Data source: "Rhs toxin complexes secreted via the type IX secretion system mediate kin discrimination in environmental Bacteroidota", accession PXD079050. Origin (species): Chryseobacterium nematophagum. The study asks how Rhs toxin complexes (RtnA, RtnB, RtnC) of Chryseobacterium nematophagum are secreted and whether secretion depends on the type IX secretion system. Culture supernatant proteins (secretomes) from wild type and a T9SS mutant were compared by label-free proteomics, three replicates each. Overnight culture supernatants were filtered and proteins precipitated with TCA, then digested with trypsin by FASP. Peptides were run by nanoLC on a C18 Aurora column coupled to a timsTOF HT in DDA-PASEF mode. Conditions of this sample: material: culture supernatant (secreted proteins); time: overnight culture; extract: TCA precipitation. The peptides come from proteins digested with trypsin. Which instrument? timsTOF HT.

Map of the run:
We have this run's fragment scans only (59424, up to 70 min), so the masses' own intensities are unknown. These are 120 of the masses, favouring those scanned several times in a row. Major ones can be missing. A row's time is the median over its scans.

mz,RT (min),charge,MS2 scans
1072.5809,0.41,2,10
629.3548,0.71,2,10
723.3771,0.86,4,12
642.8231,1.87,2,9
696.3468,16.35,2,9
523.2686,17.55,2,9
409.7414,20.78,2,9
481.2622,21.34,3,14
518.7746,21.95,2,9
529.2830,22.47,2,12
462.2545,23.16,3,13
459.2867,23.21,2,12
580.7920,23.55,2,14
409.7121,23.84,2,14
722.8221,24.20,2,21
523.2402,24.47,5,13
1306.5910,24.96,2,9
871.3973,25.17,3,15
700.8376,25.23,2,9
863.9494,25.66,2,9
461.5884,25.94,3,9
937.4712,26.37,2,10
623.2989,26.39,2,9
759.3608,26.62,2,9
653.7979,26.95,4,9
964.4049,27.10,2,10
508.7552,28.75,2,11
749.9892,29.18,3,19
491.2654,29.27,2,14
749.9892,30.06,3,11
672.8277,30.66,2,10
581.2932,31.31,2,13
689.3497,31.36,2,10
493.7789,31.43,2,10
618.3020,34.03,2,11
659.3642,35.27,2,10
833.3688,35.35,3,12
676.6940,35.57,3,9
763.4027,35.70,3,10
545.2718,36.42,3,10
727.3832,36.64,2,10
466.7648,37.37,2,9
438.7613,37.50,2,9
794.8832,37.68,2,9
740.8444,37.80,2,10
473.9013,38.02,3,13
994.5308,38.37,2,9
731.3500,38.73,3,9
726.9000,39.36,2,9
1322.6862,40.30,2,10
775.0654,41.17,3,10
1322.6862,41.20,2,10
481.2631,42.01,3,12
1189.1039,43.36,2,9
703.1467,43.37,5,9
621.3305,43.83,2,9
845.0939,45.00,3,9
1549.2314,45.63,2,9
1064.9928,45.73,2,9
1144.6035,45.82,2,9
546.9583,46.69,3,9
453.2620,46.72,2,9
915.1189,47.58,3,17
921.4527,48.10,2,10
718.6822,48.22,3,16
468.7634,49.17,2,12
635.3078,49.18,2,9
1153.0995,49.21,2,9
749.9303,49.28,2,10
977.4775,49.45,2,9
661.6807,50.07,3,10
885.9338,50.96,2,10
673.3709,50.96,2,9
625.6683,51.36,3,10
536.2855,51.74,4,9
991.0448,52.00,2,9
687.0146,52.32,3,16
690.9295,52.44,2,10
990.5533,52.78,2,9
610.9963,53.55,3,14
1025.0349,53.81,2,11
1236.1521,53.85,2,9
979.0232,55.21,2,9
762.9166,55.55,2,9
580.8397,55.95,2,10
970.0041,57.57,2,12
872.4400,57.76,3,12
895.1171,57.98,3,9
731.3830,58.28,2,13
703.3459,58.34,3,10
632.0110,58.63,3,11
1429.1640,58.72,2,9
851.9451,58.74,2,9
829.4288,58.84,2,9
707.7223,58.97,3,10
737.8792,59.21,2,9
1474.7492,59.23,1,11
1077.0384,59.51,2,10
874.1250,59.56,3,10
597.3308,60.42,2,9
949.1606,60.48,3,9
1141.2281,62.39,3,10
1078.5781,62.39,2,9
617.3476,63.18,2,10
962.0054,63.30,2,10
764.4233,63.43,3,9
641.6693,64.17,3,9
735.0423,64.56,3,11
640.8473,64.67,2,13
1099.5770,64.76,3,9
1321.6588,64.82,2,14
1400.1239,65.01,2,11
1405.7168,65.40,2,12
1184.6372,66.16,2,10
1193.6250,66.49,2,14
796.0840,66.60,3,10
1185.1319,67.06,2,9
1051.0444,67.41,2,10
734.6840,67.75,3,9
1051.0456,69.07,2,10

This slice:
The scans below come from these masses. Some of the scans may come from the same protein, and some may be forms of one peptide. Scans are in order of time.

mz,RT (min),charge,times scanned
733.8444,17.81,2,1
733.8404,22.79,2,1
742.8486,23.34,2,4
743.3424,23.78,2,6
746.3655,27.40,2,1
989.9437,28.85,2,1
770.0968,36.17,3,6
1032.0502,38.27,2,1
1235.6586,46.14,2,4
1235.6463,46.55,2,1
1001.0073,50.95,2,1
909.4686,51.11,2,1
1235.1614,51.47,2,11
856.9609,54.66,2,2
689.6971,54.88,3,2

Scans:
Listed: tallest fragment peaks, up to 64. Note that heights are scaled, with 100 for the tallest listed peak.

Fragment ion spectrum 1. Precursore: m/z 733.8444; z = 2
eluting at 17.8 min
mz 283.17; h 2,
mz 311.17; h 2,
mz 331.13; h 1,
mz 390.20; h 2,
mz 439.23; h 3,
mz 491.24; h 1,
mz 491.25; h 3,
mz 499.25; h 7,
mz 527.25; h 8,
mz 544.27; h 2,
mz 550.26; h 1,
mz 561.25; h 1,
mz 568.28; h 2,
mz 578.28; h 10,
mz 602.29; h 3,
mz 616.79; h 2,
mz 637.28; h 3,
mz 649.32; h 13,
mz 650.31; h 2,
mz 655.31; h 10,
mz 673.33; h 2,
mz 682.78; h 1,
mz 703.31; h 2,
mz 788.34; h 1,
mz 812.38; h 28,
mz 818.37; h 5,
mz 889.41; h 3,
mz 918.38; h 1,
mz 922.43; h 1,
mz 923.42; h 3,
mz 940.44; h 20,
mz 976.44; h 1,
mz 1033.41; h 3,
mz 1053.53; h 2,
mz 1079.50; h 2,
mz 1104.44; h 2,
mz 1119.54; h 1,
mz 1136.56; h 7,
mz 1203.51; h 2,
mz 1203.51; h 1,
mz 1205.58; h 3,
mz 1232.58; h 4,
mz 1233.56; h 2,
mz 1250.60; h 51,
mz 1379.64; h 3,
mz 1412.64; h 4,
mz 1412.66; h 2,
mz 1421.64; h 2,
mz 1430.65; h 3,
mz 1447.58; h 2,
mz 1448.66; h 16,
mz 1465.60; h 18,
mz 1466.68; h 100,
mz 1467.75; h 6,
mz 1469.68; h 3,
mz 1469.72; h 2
Interpretation: SENT(-h2o)LQYASTNEK (confidence 90%)
Fragment annotation: 390.20 [y3] | 491.25 [y4] | 578.28 [y5] | 649.32 [y6] | 812.38 [y7] | 940.44 [y8] | 1053.53 [y9] | 1136.56 [y10] | 1250.60 [y11] | 1379.64 [y12] | 331.13 [b3] | 527.25 [b5] | 655.31 [b6] | 818.37 [b7] | 889.41 [b8] | 976.44 [b9] | 561.25 [y5-NH3] | 922.43 [y8-H2O] | 923.42 [y8-NH3] | 1119.54 [y10-NH3] | 499.25 [a5] | 1466.68 [prec] | 311.17 [internal NT(-h2o)L] | 439.23 [internal NT(-h2o)LQ]

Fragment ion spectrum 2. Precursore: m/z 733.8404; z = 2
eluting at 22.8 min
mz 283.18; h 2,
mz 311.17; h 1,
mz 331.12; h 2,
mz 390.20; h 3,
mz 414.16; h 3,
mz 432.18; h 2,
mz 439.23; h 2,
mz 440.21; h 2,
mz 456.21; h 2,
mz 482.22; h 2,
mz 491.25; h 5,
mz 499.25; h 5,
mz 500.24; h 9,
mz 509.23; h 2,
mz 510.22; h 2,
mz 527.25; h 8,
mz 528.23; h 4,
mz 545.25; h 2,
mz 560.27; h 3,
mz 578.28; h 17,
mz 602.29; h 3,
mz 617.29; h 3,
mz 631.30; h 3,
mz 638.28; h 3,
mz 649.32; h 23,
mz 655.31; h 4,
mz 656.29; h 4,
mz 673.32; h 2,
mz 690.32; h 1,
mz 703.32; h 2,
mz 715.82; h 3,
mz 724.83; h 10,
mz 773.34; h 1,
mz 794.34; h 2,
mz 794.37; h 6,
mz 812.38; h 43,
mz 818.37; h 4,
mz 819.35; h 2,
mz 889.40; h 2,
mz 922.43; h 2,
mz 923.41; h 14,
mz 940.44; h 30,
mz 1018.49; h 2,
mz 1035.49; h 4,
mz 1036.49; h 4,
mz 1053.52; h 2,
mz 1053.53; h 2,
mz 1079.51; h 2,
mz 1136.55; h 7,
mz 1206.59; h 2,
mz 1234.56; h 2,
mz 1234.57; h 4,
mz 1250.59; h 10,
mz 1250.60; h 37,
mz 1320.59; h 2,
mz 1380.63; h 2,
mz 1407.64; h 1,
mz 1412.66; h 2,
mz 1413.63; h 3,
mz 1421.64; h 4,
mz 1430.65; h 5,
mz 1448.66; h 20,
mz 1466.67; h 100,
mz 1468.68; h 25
Same precursor as scan 1, but 5 min later. Shared peaks include scan 1's y4, y5, y6, y7, y8, y9, y10 and y11.
Interpretation: SENT(-h2o)LQYASTNEK (confidence 90%)
Fragment annotation: 390.20 [y3] | 491.25 [y4] | 578.28 [y5] | 649.32 [y6] | 812.38 [y7] | 940.44 [y8] | 1053.53 [y9] | 1136.55 [y10] | 1250.60 [y11] | 690.32 [y12^2+] | 331.12 [b3] | 414.16 [b4] | 527.25 [b5] | 655.31 [b6] | 818.37 [b7] | 889.40 [b8] | 1320.59 [b12] | 560.27 [y5-H2O] | 631.30 [y6-H2O] | 794.37 [y7-H2O] | 922.43 [y8-H2O] | 923.41 [y8-NH3] | 1036.49 [y9-NH3] | 617.29 [y11-NH3^2+] | 509.23 [b5-H2O] | 510.22 [b5-NH3] | 638.28 [b6-NH3] | 499.25 [a5] | 724.83 [prec-H2O^2+] | 1466.67 [prec] | 311.17 [internal NT(-h2o)L] | 440.21 [internal ENT(-h2o)L]

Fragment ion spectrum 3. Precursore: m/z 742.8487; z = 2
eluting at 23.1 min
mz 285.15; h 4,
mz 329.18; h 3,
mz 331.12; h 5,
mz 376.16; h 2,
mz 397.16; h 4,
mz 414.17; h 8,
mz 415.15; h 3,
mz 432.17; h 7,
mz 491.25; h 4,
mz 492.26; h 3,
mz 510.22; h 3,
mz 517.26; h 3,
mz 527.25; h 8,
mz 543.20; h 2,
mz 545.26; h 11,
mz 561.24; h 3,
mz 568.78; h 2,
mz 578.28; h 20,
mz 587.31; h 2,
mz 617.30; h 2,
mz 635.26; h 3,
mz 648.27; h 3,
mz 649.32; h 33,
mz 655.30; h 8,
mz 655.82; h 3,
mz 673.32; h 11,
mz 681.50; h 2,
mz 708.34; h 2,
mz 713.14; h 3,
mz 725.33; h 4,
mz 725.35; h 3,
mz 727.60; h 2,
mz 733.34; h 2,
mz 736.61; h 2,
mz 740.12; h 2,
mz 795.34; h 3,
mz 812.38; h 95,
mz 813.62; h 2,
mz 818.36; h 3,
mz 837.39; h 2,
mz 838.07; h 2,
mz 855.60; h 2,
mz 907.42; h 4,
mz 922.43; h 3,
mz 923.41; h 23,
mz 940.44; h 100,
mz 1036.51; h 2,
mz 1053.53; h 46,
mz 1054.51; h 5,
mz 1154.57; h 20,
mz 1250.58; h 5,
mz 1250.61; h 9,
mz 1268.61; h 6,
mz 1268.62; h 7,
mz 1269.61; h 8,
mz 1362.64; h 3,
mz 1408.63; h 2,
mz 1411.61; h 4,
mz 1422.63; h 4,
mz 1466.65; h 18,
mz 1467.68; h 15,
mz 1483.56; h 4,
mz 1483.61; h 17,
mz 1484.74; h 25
Relative to scan 1, the neutral mass is about 18.01 Da heavier. The peaks in common include that scan's b3, y4, y5, y6, y7, y8 and y9. Shifted by that mass: that scan's b5 to 545.26, b6 to 673.32, b8 to 907.42, y10 to 1154.57, y11 to 1268.61.
Interpretation: SENTLQYASTNEK (confidence 99%)
Fragment annotation: 491.25 [y4] | 578.28 [y5] | 649.32 [y6] | 812.38 [y7] | 940.44 [y8] | 1053.53 [y9] | 1154.57 [y10] | 1268.61 [y11] | 331.12 [b3] | 432.17 [b4] | 545.26 [b5] | 673.32 [b6] | 907.42 [b8] | 795.34 [y7-NH3] | 922.43 [y8-H2O] | 923.41 [y8-NH3] | 1036.51 [y9-NH3] | 568.78 [y10-H2O^2+] | 1250.61 [y11-H2O] | 414.17 [b4-H2O] | 415.15 [b4-NH3] | 655.30 [b6-H2O] | 818.36 [b7-H2O] | 517.26 [a5] | 1269.61 [y11 13C]

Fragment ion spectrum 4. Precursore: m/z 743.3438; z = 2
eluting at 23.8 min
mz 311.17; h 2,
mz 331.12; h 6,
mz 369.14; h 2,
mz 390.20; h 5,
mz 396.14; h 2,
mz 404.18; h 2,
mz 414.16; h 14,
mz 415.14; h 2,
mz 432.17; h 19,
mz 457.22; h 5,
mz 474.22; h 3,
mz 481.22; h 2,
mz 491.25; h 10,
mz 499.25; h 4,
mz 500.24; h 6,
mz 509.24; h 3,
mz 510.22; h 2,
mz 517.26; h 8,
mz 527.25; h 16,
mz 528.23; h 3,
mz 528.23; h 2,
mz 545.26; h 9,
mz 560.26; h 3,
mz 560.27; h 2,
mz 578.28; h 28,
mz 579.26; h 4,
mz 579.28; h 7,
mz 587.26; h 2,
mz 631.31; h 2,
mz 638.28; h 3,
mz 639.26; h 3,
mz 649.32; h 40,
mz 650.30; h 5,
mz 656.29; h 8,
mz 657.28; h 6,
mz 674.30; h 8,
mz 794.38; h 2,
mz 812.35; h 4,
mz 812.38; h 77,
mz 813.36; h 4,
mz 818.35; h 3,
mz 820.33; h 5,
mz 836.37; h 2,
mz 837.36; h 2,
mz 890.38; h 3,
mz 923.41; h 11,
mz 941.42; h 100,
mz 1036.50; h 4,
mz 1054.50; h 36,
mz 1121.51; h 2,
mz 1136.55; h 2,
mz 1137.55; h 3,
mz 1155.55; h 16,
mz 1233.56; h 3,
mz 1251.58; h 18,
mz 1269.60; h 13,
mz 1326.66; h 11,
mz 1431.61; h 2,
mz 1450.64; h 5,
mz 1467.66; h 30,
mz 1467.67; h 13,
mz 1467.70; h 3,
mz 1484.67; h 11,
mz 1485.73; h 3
Against scan 3, the neutral mass is about 0.99 Da heavier. Shared peaks include scan 3's b3, b4, b5, y4, y5, y6 and y7. Moved by the same mass: that scan's b6 to 674.30, y8 to 941.42, y9 to 1054.50, y10 to 1155.55, y11 to 1269.60.
Interpretation: SENTLQ(deam)YASTNEK (confidence 99%)
Fragment annotation: 390.20 [y3] | 491.25 [y4] | 578.28 [y5] | 649.32 [y6] | 812.38 [y7] | 941.42 [y8] | 1054.50 [y9] | 1155.55 [y10] | 1269.60 [y11] | 331.12 [b3] | 432.17 [b4] | 545.26 [b5] | 674.30 [b6] | 837.36 [b7] | 474.22 [y4-NH3] | 560.27 [y5-H2O] | 631.31 [y6-H2O] | 794.38 [y7-H2O] | 923.41 [y8-H2O] | 1036.50 [y9-H2O] | 1137.55 [y10-H2O] | 1251.58 [y11-H2O] | 414.16 [b4-H2O] | 415.14 [b4-NH3] | 527.25 [b5-H2O] | 528.23 [b5-NH3] | 656.29 [b6-H2O] | 657.28 [b6-NH3] | 820.33 [b7-NH3] | 890.38 [b8-H2O] | 404.18 [a4] | 517.26 [a5]

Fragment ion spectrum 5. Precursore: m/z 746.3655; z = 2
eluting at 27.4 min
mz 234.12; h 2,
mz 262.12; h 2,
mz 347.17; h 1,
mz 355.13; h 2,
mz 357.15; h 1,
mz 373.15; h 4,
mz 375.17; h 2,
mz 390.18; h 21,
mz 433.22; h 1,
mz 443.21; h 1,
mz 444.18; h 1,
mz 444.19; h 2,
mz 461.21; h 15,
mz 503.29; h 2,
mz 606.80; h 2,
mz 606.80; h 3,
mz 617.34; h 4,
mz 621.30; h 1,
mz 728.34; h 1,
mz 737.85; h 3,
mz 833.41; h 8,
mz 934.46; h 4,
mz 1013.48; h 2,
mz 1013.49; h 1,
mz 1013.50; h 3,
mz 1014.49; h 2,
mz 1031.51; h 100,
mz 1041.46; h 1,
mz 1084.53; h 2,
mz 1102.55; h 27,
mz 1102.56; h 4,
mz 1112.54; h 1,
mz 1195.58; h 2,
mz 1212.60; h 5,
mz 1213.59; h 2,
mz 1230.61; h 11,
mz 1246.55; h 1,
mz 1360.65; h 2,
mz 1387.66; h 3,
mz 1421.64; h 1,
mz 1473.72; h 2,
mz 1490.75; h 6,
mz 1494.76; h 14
Interpretation: NFQAPTSENIQSR (confidence 99%)
Fragment annotation: 503.29 [y4] | 617.34 [y5] | 833.41 [y7] | 934.46 [y8] | 1031.51 [y9] | 1102.55 [y10] | 1230.61 [y11] | 262.12 [b2] | 390.18 [b3] | 461.21 [b4] | 1013.50 [y9-H2O] | 1014.49 [y9-NH3] | 1084.53 [y10-H2O] | 1212.60 [y11-H2O] | 1213.59 [y11-NH3] | 606.80 [y11-H2O^2+] | 1360.65 [y12-NH3] | 373.15 [b3-NH3] | 443.21 [b4-H2O] | 444.19 [b4-NH3] | 728.34 [b7-H2O] | 234.12 [a2] | 433.22 [a4] | 737.85 [prec-NH3^2+] | 347.17 [internal FQA]

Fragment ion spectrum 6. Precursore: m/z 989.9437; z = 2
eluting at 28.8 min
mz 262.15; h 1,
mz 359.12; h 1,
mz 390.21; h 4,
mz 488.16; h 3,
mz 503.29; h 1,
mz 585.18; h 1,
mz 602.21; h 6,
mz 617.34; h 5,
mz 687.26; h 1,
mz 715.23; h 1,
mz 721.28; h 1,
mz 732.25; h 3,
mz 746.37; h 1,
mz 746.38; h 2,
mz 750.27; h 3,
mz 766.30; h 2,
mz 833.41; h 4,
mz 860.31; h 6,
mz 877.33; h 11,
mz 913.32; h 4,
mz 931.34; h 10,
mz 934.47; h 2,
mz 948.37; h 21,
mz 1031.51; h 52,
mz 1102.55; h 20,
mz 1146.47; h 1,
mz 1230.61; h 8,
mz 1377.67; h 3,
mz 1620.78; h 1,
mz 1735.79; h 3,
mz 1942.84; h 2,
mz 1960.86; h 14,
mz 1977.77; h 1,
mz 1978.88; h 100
Compared with scan 5, this peptide measures about 487.16 Da heavier. Shared peaks include scan 5's y4, y5, y7, y8, y9, y10 and y11. Shifted by that mass: that scan's b3 to 877.33 (b7 here), b4 to 948.37 (b8 here).
Interpretation: NEDENFQAPTSENIQSR (confidence 99%)
Fragment annotation: 262.15 [y2] | 390.21 [y3] | 503.29 [y4] | 617.34 [y5] | 746.38 [y6] | 833.41 [y7] | 934.47 [y8] | 1031.51 [y9] | 1102.55 [y10] | 1230.61 [y11] | 1377.67 [y12] | 746.37 [y13^2+] | 1620.78 [y14] | 1735.79 [y15] | 359.12 [b3] | 488.16 [b4] | 602.21 [b5] | 877.33 [b7] | 948.37 [b8] | 1146.47 [b10] | 585.18 [b5-NH3] | 732.25 [b6-NH3] | 860.31 [b7-NH3] | 931.34 [b8-NH3] | 1978.88 [prec]

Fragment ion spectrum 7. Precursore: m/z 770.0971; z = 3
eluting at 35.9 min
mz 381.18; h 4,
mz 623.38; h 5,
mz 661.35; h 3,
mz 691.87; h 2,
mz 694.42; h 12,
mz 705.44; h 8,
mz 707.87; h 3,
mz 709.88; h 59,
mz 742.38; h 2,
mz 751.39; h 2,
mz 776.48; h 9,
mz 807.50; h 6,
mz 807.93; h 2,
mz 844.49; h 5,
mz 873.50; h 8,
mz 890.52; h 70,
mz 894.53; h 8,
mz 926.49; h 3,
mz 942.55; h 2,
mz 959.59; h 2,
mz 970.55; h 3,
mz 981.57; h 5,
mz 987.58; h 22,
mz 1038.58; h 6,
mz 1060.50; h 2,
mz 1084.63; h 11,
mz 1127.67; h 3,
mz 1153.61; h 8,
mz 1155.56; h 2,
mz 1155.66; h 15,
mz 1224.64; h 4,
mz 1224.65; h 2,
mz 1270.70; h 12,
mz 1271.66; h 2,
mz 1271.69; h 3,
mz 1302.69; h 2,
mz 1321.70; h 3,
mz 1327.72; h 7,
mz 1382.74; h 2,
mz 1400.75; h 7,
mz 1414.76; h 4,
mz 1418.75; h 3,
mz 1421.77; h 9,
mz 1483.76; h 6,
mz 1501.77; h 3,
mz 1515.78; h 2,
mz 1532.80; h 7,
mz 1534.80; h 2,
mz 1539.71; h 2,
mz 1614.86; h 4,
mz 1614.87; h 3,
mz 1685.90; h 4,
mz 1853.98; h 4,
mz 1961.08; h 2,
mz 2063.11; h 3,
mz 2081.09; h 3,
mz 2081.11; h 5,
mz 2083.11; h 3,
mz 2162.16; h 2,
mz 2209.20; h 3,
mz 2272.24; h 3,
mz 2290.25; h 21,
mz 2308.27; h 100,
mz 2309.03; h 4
Interpretation: VKVQHIANPPADGSSIAYTLVK (confidence 99%)
Fragment annotation: 623.38 [y5] | 694.42 [y6] | 807.50 [y7] | 894.53 [y8] | 981.57 [y9] | 1038.58 [y10] | 1153.61 [y11] | 1224.65 [y12] | 1321.70 [y13] | 661.35 [y13^2+] | 1418.75 [y14] | 709.88 [y14^2+] | 1532.80 [y15] | 1853.98 [y18] | 2081.11 [y20] | 2209.20 [y21] | 705.44 [b6] | 776.48 [b7] | 890.52 [b8] | 987.58 [b9] | 1084.63 [b10] | 1155.66 [b11] | 1270.70 [b12] | 1327.72 [b13] | 1414.76 [b14] | 707.87 [b14^2+] | 1501.77 [b15] | 751.39 [b15^2+] | 1614.86 [b16] | 807.93 [b16^2+] | 1685.90 [b17] | 2063.11 [b20] | 2162.16 [b21] | 1400.75 [y14-H2O] | 1515.78 [y15-NH3] | 873.50 [b8-NH3] | 970.55 [b9-NH3] | 1483.76 [b15-H2O] | 742.38 [b15-H2O^2+] | 1127.67 [a11] | 2308.27 [prec] | 381.18 [internal PPAD]

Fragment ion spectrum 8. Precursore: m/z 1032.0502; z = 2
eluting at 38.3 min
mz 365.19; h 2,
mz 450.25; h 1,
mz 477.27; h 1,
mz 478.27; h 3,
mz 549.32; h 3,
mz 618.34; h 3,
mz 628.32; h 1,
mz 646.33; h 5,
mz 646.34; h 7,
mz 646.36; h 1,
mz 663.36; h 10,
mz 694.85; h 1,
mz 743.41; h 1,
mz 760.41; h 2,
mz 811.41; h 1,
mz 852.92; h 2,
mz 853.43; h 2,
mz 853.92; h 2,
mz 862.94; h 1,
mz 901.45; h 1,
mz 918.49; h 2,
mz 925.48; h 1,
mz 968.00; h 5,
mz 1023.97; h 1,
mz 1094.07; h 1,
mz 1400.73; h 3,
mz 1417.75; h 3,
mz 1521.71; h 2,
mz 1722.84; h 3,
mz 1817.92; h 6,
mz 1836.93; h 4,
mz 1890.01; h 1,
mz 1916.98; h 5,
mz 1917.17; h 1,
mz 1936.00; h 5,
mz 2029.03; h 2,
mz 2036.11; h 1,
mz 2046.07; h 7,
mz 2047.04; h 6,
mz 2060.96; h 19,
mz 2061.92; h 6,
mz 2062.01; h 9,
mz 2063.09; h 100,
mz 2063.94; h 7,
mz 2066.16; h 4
Interpretation: no peptide assigned

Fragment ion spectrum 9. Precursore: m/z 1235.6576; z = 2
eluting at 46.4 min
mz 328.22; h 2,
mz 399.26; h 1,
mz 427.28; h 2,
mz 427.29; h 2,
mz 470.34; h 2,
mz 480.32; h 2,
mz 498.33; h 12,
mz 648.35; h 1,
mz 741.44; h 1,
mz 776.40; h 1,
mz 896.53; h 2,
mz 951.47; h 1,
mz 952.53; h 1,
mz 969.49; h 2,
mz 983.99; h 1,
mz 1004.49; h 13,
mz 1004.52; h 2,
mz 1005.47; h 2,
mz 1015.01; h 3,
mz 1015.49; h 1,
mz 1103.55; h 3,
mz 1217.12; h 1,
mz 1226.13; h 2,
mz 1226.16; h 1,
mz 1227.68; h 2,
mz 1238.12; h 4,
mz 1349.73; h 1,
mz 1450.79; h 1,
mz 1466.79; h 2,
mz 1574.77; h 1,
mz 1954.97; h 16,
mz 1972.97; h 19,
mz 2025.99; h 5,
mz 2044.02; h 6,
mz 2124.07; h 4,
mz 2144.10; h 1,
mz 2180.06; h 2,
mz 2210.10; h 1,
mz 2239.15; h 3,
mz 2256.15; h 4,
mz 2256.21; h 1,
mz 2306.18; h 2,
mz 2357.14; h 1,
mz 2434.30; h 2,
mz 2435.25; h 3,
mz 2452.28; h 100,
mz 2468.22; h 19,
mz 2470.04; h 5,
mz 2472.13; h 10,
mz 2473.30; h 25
Interpretation: TLIVAPQTAGC(cam)VGVVPMQC(cam)LQ(deam)VK (confidence 70%); or TLIVAPQTAGC(cam)VGVVPMQ(deam)C(cam)LQVK (confidence 15%)
Localization is not certain.
Fragment annotation (first sequence): 648.35 [y5] | 776.40 [y6] | 1004.49 [y8] | 1103.55 [y9] | 1972.97 [y18] | 2044.02 [y19] | 2256.15 [y21] | 328.22 [b3] | 427.29 [b4] | 498.33 [b5] | 952.53 [b10] | 1466.79 [b15] | 1954.97 [y18-H2O] | 2025.99 [y19-H2O] | 2239.15 [y21-NH3] | 480.32 [b5-H2O] | 1349.73 [b14-H2O] | 2306.18 [b22-H2O] | 470.34 [a5]

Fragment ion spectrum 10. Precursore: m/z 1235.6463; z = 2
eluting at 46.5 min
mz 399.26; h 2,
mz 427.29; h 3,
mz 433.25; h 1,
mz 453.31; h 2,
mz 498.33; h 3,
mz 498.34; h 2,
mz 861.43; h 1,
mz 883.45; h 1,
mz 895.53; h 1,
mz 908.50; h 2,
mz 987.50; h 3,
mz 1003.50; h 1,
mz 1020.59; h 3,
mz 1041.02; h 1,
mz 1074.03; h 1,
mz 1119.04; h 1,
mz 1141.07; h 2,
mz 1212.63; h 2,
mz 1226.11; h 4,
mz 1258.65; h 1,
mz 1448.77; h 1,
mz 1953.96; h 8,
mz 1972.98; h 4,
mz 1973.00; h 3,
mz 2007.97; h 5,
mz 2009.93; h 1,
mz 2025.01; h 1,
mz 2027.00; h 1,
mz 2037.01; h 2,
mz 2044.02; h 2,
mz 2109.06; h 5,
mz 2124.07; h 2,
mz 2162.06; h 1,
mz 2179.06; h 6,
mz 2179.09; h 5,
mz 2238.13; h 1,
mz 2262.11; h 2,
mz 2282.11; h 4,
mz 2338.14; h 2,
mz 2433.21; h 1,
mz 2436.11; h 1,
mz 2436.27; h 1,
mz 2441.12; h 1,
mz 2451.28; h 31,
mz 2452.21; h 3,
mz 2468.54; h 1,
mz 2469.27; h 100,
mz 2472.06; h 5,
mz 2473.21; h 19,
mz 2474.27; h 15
Interpretation: TLIVAPQ(deam)TAGC(cam)VGVVPMQC(cam)LQVK (confidence 25%); or TLIVAPQTAGC(cam)VGVVPMQC(cam)LQVK selected as M+1 (confidence 20%)
Deamidation and a 13C precursor both add about 1 Da.
Fragment annotation (first sequence): 1003.50 [y8] | 1258.65 [y11] | 1972.98 [y18] | 2044.02 [y19] | 427.29 [b4] | 498.33 [b5] | 1212.63 [b12] | 2027.00 [y19-NH3] | 2238.13 [y21-H2O]

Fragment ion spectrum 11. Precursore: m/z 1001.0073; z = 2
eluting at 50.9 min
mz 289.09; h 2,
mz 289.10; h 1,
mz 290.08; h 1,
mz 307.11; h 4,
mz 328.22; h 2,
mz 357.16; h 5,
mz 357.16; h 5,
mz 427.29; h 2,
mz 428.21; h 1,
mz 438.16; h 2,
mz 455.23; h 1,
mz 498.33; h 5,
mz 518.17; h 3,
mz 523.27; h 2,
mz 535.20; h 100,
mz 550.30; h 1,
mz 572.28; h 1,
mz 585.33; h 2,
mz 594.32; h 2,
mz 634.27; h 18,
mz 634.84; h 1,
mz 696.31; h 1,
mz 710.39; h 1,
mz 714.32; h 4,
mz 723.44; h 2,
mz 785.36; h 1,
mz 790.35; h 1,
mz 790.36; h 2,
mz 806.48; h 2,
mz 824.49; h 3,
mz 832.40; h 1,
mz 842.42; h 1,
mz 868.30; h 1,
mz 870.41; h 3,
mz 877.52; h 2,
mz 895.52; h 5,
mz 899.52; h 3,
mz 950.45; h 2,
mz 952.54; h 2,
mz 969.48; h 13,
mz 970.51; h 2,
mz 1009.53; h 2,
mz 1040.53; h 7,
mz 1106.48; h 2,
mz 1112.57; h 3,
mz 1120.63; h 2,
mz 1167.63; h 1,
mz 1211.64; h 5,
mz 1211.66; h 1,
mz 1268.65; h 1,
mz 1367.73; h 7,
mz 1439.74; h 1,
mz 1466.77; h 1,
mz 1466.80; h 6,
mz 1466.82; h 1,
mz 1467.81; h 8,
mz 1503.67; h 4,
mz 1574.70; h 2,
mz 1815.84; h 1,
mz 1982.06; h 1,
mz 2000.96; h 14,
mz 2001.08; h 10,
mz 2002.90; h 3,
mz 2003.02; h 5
Interpretation: TLIVAPQTAGC(cam)VGVVPMQC(cam) (confidence 99%)
Fragment annotation: 307.11 [y2] | 438.16 [y3] | 535.20 [y4] | 634.27 [y5] | 790.36 [y7] | 1106.48 [y10] | 1503.67 [y14] | 1574.70 [y15] | 328.22 [b3] | 427.29 [b4] | 498.33 [b5] | 723.44 [b7] | 824.49 [b8] | 895.52 [b9] | 952.54 [b10] | 1112.57 [b11] | 1211.64 [b12] | 1268.65 [b13] | 1367.73 [b14] | 1466.80 [b15] | 290.08 [y2-NH3] | 518.17 [y4-NH3] | 806.48 [b8-H2O] | 877.52 [b9-H2O] | 357.16 [internal PMQ] | 455.23 [internal PQTAG] | 1467.81 [b15 13C]

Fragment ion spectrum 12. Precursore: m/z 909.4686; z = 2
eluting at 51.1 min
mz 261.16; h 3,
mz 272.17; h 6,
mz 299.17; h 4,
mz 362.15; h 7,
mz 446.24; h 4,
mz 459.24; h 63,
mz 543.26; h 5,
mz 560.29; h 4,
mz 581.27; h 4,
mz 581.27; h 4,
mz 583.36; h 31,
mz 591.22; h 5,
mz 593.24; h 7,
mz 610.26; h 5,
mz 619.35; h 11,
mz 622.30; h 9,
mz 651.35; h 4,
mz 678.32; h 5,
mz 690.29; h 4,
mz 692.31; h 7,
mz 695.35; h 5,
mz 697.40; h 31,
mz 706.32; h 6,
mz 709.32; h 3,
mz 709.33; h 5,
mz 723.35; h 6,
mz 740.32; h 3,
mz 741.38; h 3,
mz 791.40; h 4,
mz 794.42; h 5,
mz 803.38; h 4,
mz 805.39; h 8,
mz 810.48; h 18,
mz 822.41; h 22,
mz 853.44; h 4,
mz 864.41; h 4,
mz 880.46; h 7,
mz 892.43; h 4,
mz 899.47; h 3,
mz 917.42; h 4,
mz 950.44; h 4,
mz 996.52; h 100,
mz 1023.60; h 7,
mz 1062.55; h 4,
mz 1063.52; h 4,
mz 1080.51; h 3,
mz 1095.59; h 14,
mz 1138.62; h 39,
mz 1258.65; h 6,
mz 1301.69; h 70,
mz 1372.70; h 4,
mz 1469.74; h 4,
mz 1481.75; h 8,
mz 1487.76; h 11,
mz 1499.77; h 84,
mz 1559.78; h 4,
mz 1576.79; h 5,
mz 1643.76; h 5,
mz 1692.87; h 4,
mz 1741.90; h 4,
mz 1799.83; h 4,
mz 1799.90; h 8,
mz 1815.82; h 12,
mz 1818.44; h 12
Interpretation: IQGFNYVPGYEYVLR (confidence 99%)
Fragment annotation: 899.47 [y7] | 996.52 [y8] | 1095.59 [y9] | 1258.65 [y10] | 1372.70 [y11] | 1576.79 [y13] | 299.17 [b3] | 446.24 [b4] | 560.29 [b5] | 723.35 [b6] | 822.41 [b7] | 1559.78 [y13-NH3] | 543.26 [b5-NH3] | 706.32 [b6-NH3] | 805.39 [b7-NH3] | 695.35 [a6] | 794.42 [a7] | 709.32 [internal PGYEYV]

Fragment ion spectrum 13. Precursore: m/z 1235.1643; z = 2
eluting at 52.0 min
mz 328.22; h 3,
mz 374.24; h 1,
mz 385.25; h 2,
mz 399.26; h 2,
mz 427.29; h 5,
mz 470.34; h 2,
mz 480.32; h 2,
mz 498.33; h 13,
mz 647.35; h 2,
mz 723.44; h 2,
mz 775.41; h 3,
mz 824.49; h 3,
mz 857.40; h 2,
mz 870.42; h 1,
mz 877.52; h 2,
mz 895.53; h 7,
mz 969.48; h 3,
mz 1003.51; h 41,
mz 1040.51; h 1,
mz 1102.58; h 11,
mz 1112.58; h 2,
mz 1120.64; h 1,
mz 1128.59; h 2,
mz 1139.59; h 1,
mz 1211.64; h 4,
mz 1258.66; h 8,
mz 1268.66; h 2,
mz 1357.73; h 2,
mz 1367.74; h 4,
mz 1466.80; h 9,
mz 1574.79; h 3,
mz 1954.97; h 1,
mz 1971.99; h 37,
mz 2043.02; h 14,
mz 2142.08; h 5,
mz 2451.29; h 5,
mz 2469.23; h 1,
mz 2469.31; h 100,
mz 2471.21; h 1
Against scan 11, the neutral mass is about 468.31 Da heavier. The peaks in common include scan 11's b7, b8, b9, b11, b12, b13, b14 and b15. Shifted by that mass: that scan's y2 to 775.41 (y6 here), y4 to 1003.51 (y8 here), y5 to 1102.58 (y9 here), y7 to 1258.66 (y11 here), y10 to 1574.79 (y14 here).
Interpretation: TLIVAPQTAGC(cam)VGVVPMQC(cam)LQVK (confidence 99%)
Fragment annotation: 374.24 [y3] | 647.35 [y5] | 775.41 [y6] | 1003.51 [y8] | 1102.58 [y9] | 1258.66 [y11] | 1357.73 [y12] | 1574.79 [y14] | 1971.99 [y18] | 2043.02 [y19] | 2142.08 [y20] | 328.22 [b3] | 427.29 [b4] | 498.33 [b5] | 723.44 [b7] | 824.49 [b8] | 895.53 [b9] | 1112.58 [b11] | 1211.64 [b12] | 1268.66 [b13] | 1367.74 [b14] | 1466.80 [b15] | 1954.97 [y18-NH3] | 480.32 [b5-H2O] | 877.52 [b9-H2O] | 470.34 [a5] | 2469.31 [prec]

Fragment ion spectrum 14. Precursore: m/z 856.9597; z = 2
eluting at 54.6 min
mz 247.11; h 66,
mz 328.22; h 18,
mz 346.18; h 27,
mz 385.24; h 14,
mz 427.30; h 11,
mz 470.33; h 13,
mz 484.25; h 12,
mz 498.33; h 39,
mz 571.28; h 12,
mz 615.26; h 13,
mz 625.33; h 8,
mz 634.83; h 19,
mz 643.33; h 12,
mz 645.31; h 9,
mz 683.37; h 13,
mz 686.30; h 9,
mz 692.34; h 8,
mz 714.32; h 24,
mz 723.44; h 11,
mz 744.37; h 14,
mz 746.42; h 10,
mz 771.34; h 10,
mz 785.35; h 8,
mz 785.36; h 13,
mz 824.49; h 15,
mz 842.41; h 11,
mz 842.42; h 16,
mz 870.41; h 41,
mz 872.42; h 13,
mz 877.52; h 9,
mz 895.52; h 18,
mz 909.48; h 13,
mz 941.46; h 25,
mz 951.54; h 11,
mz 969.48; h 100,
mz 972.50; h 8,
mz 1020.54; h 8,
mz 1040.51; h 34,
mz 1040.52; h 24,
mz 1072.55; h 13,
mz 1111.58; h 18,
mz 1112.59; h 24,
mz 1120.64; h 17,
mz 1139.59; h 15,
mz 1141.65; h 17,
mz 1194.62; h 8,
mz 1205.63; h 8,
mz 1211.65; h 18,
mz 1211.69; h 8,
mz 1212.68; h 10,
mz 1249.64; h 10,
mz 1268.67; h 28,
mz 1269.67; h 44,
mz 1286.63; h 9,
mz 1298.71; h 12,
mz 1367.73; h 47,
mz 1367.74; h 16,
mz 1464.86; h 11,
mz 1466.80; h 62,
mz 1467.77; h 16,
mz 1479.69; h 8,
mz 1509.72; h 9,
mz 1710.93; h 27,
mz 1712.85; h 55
Against scan 11, this peptide measures about 288.10 Da lighter. Shared peaks include that scan's b7, b8, b9, b11, b12, b13, b14 and b15. Shifted by that mass: scan 11's y4 to 247.11 (y2 here), y5 to 346.18 (y3 here), y15 to 1286.63 (y13 here).
Interpretation: TLIVAPQTAGC(cam)VGVVPM (confidence 99%)
Fragment annotation: 247.11 [y2] | 346.18 [y3] | 1286.63 [y13] | 328.22 [b3] | 427.30 [b4] | 498.33 [b5] | 723.44 [b7] | 824.49 [b8] | 895.52 [b9] | 1112.59 [b11] | 1211.65 [b12] | 1268.67 [b13] | 1367.73 [b14] | 1466.80 [b15] | 877.52 [b9-H2O] | 1194.62 [b12-NH3] | 470.33 [a5] | 615.26 [internal PQTAGC(cam)] | 1269.67 [b13 13C]

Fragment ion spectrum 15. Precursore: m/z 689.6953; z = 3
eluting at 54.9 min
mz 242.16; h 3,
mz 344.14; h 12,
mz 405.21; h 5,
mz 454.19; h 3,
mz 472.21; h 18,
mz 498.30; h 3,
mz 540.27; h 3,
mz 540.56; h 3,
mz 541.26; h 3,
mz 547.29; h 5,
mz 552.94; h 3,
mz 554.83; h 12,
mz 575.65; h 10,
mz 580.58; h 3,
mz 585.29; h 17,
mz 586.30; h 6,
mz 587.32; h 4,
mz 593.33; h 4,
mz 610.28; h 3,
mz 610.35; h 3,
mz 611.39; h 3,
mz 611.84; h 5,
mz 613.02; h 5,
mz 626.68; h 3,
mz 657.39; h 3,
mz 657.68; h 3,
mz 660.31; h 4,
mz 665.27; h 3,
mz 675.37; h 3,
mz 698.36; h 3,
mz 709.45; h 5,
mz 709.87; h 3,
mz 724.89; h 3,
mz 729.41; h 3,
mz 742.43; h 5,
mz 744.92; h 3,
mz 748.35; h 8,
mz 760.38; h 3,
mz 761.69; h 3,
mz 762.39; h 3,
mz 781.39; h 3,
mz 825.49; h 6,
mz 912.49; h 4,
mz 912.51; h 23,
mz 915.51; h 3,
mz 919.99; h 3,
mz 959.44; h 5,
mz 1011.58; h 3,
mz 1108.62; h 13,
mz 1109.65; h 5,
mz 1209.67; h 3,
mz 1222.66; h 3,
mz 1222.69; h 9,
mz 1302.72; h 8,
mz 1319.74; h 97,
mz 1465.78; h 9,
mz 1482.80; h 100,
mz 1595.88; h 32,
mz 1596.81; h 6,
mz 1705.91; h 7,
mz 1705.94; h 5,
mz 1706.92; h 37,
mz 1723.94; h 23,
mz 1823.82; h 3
Interpretation: DDIQLYPNPVSDVLHITK (confidence 99%)
Fragment annotation: 498.30 [y4] | 611.39 [y5] | 825.49 [y7] | 912.51 [y8] | 1011.58 [y9] | 1108.62 [y10] | 554.83 [y10^2+] | 1222.69 [y11] | 611.84 [y11^2+] | 1319.74 [y12] | 1482.80 [y13] | 1595.88 [y14] | 1723.94 [y15] | 613.02 [y16^3+] | 344.14 [b3] | 472.21 [b4] | 585.29 [b5] | 748.35 [b6] | 959.44 [b8] | 1302.72 [y12-NH3] | 1465.78 [y13-NH3] | 1705.91 [y15-H2O] | 1706.92 [y15-NH3] | 454.19 [b4-H2O] | 405.21 [internal QLY]

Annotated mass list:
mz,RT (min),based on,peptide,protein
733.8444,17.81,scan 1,SENT(-h2o)LQYASTNEK,DUF4377 domain-containing protein (A0A3M7LDV6)
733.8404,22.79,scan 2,SENT(-h2o)LQYASTNEK,DUF4377 domain-containing protein (A0A3M7LDV6)
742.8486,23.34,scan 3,SENTLQYASTNEK,DUF4377 domain-containing protein (A0A3M7LDV6)
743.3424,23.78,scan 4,SENTLQ(deam)YASTNEK,DUF4377 domain-containing protein (A0A3M7LDV6)
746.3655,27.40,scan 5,NFQAPTSENIQSR,DUF4377 domain-containing protein (A0A3M7LDV6)
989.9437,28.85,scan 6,NEDENFQAPTSENIQSR,DUF4377 domain-containing protein (A0A3M7LDV6)
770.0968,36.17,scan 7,VKVQHIANPPADGSSIAYTLVK,DUF4377 domain-containing protein (A0A3M7LDV6)
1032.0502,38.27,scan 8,not assigned,-
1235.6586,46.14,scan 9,TLIVAPQTAGC(cam)VGVVPMQC(cam)LQ(deam)VK (site uncertain),DUF4377 domain-containing protein (A0A3M7LDV6)
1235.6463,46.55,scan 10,TLIVAPQ(deam)TAGC(cam)VGVVPMQC(cam)LQVK (only a guess),"DUF4377 domain-containing protein (A0A3M7LDV6), if the peptide is right"
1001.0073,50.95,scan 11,TLIVAPQTAGC(cam)VGVVPMQC(cam),DUF4377 domain-containing protein (A0A3M7LDV6)
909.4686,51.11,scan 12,IQGFNYVPGYEYVLR,DUF4377 domain-containing protein (A0A3M7LDV6)
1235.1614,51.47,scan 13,TLIVAPQTAGC(cam)VGVVPMQC(cam)LQVK,DUF4377 domain-containing protein (A0A3M7LDV6)
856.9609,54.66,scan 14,TLIVAPQTAGC(cam)VGVVPM,DUF4377 domain-containing protein (A0A3M7LDV6)
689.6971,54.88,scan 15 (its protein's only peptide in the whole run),DDIQLYPNPVSDVLHITK,T9SS C-terminal target domain-containing protein (A0A3M7L8W7) (rests on one peptide)

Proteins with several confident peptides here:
- Scans 1, 2, 3, 4, 5, 6, 7, 9, 11, 12, 13 and 14: 8 peptides of DUF4377 domain-containing protein (D1632_09285, A0A3M7LDV6). These scans cover residues 11-63 and 77-113 of its 120 residues. Scan 10 may belong here too.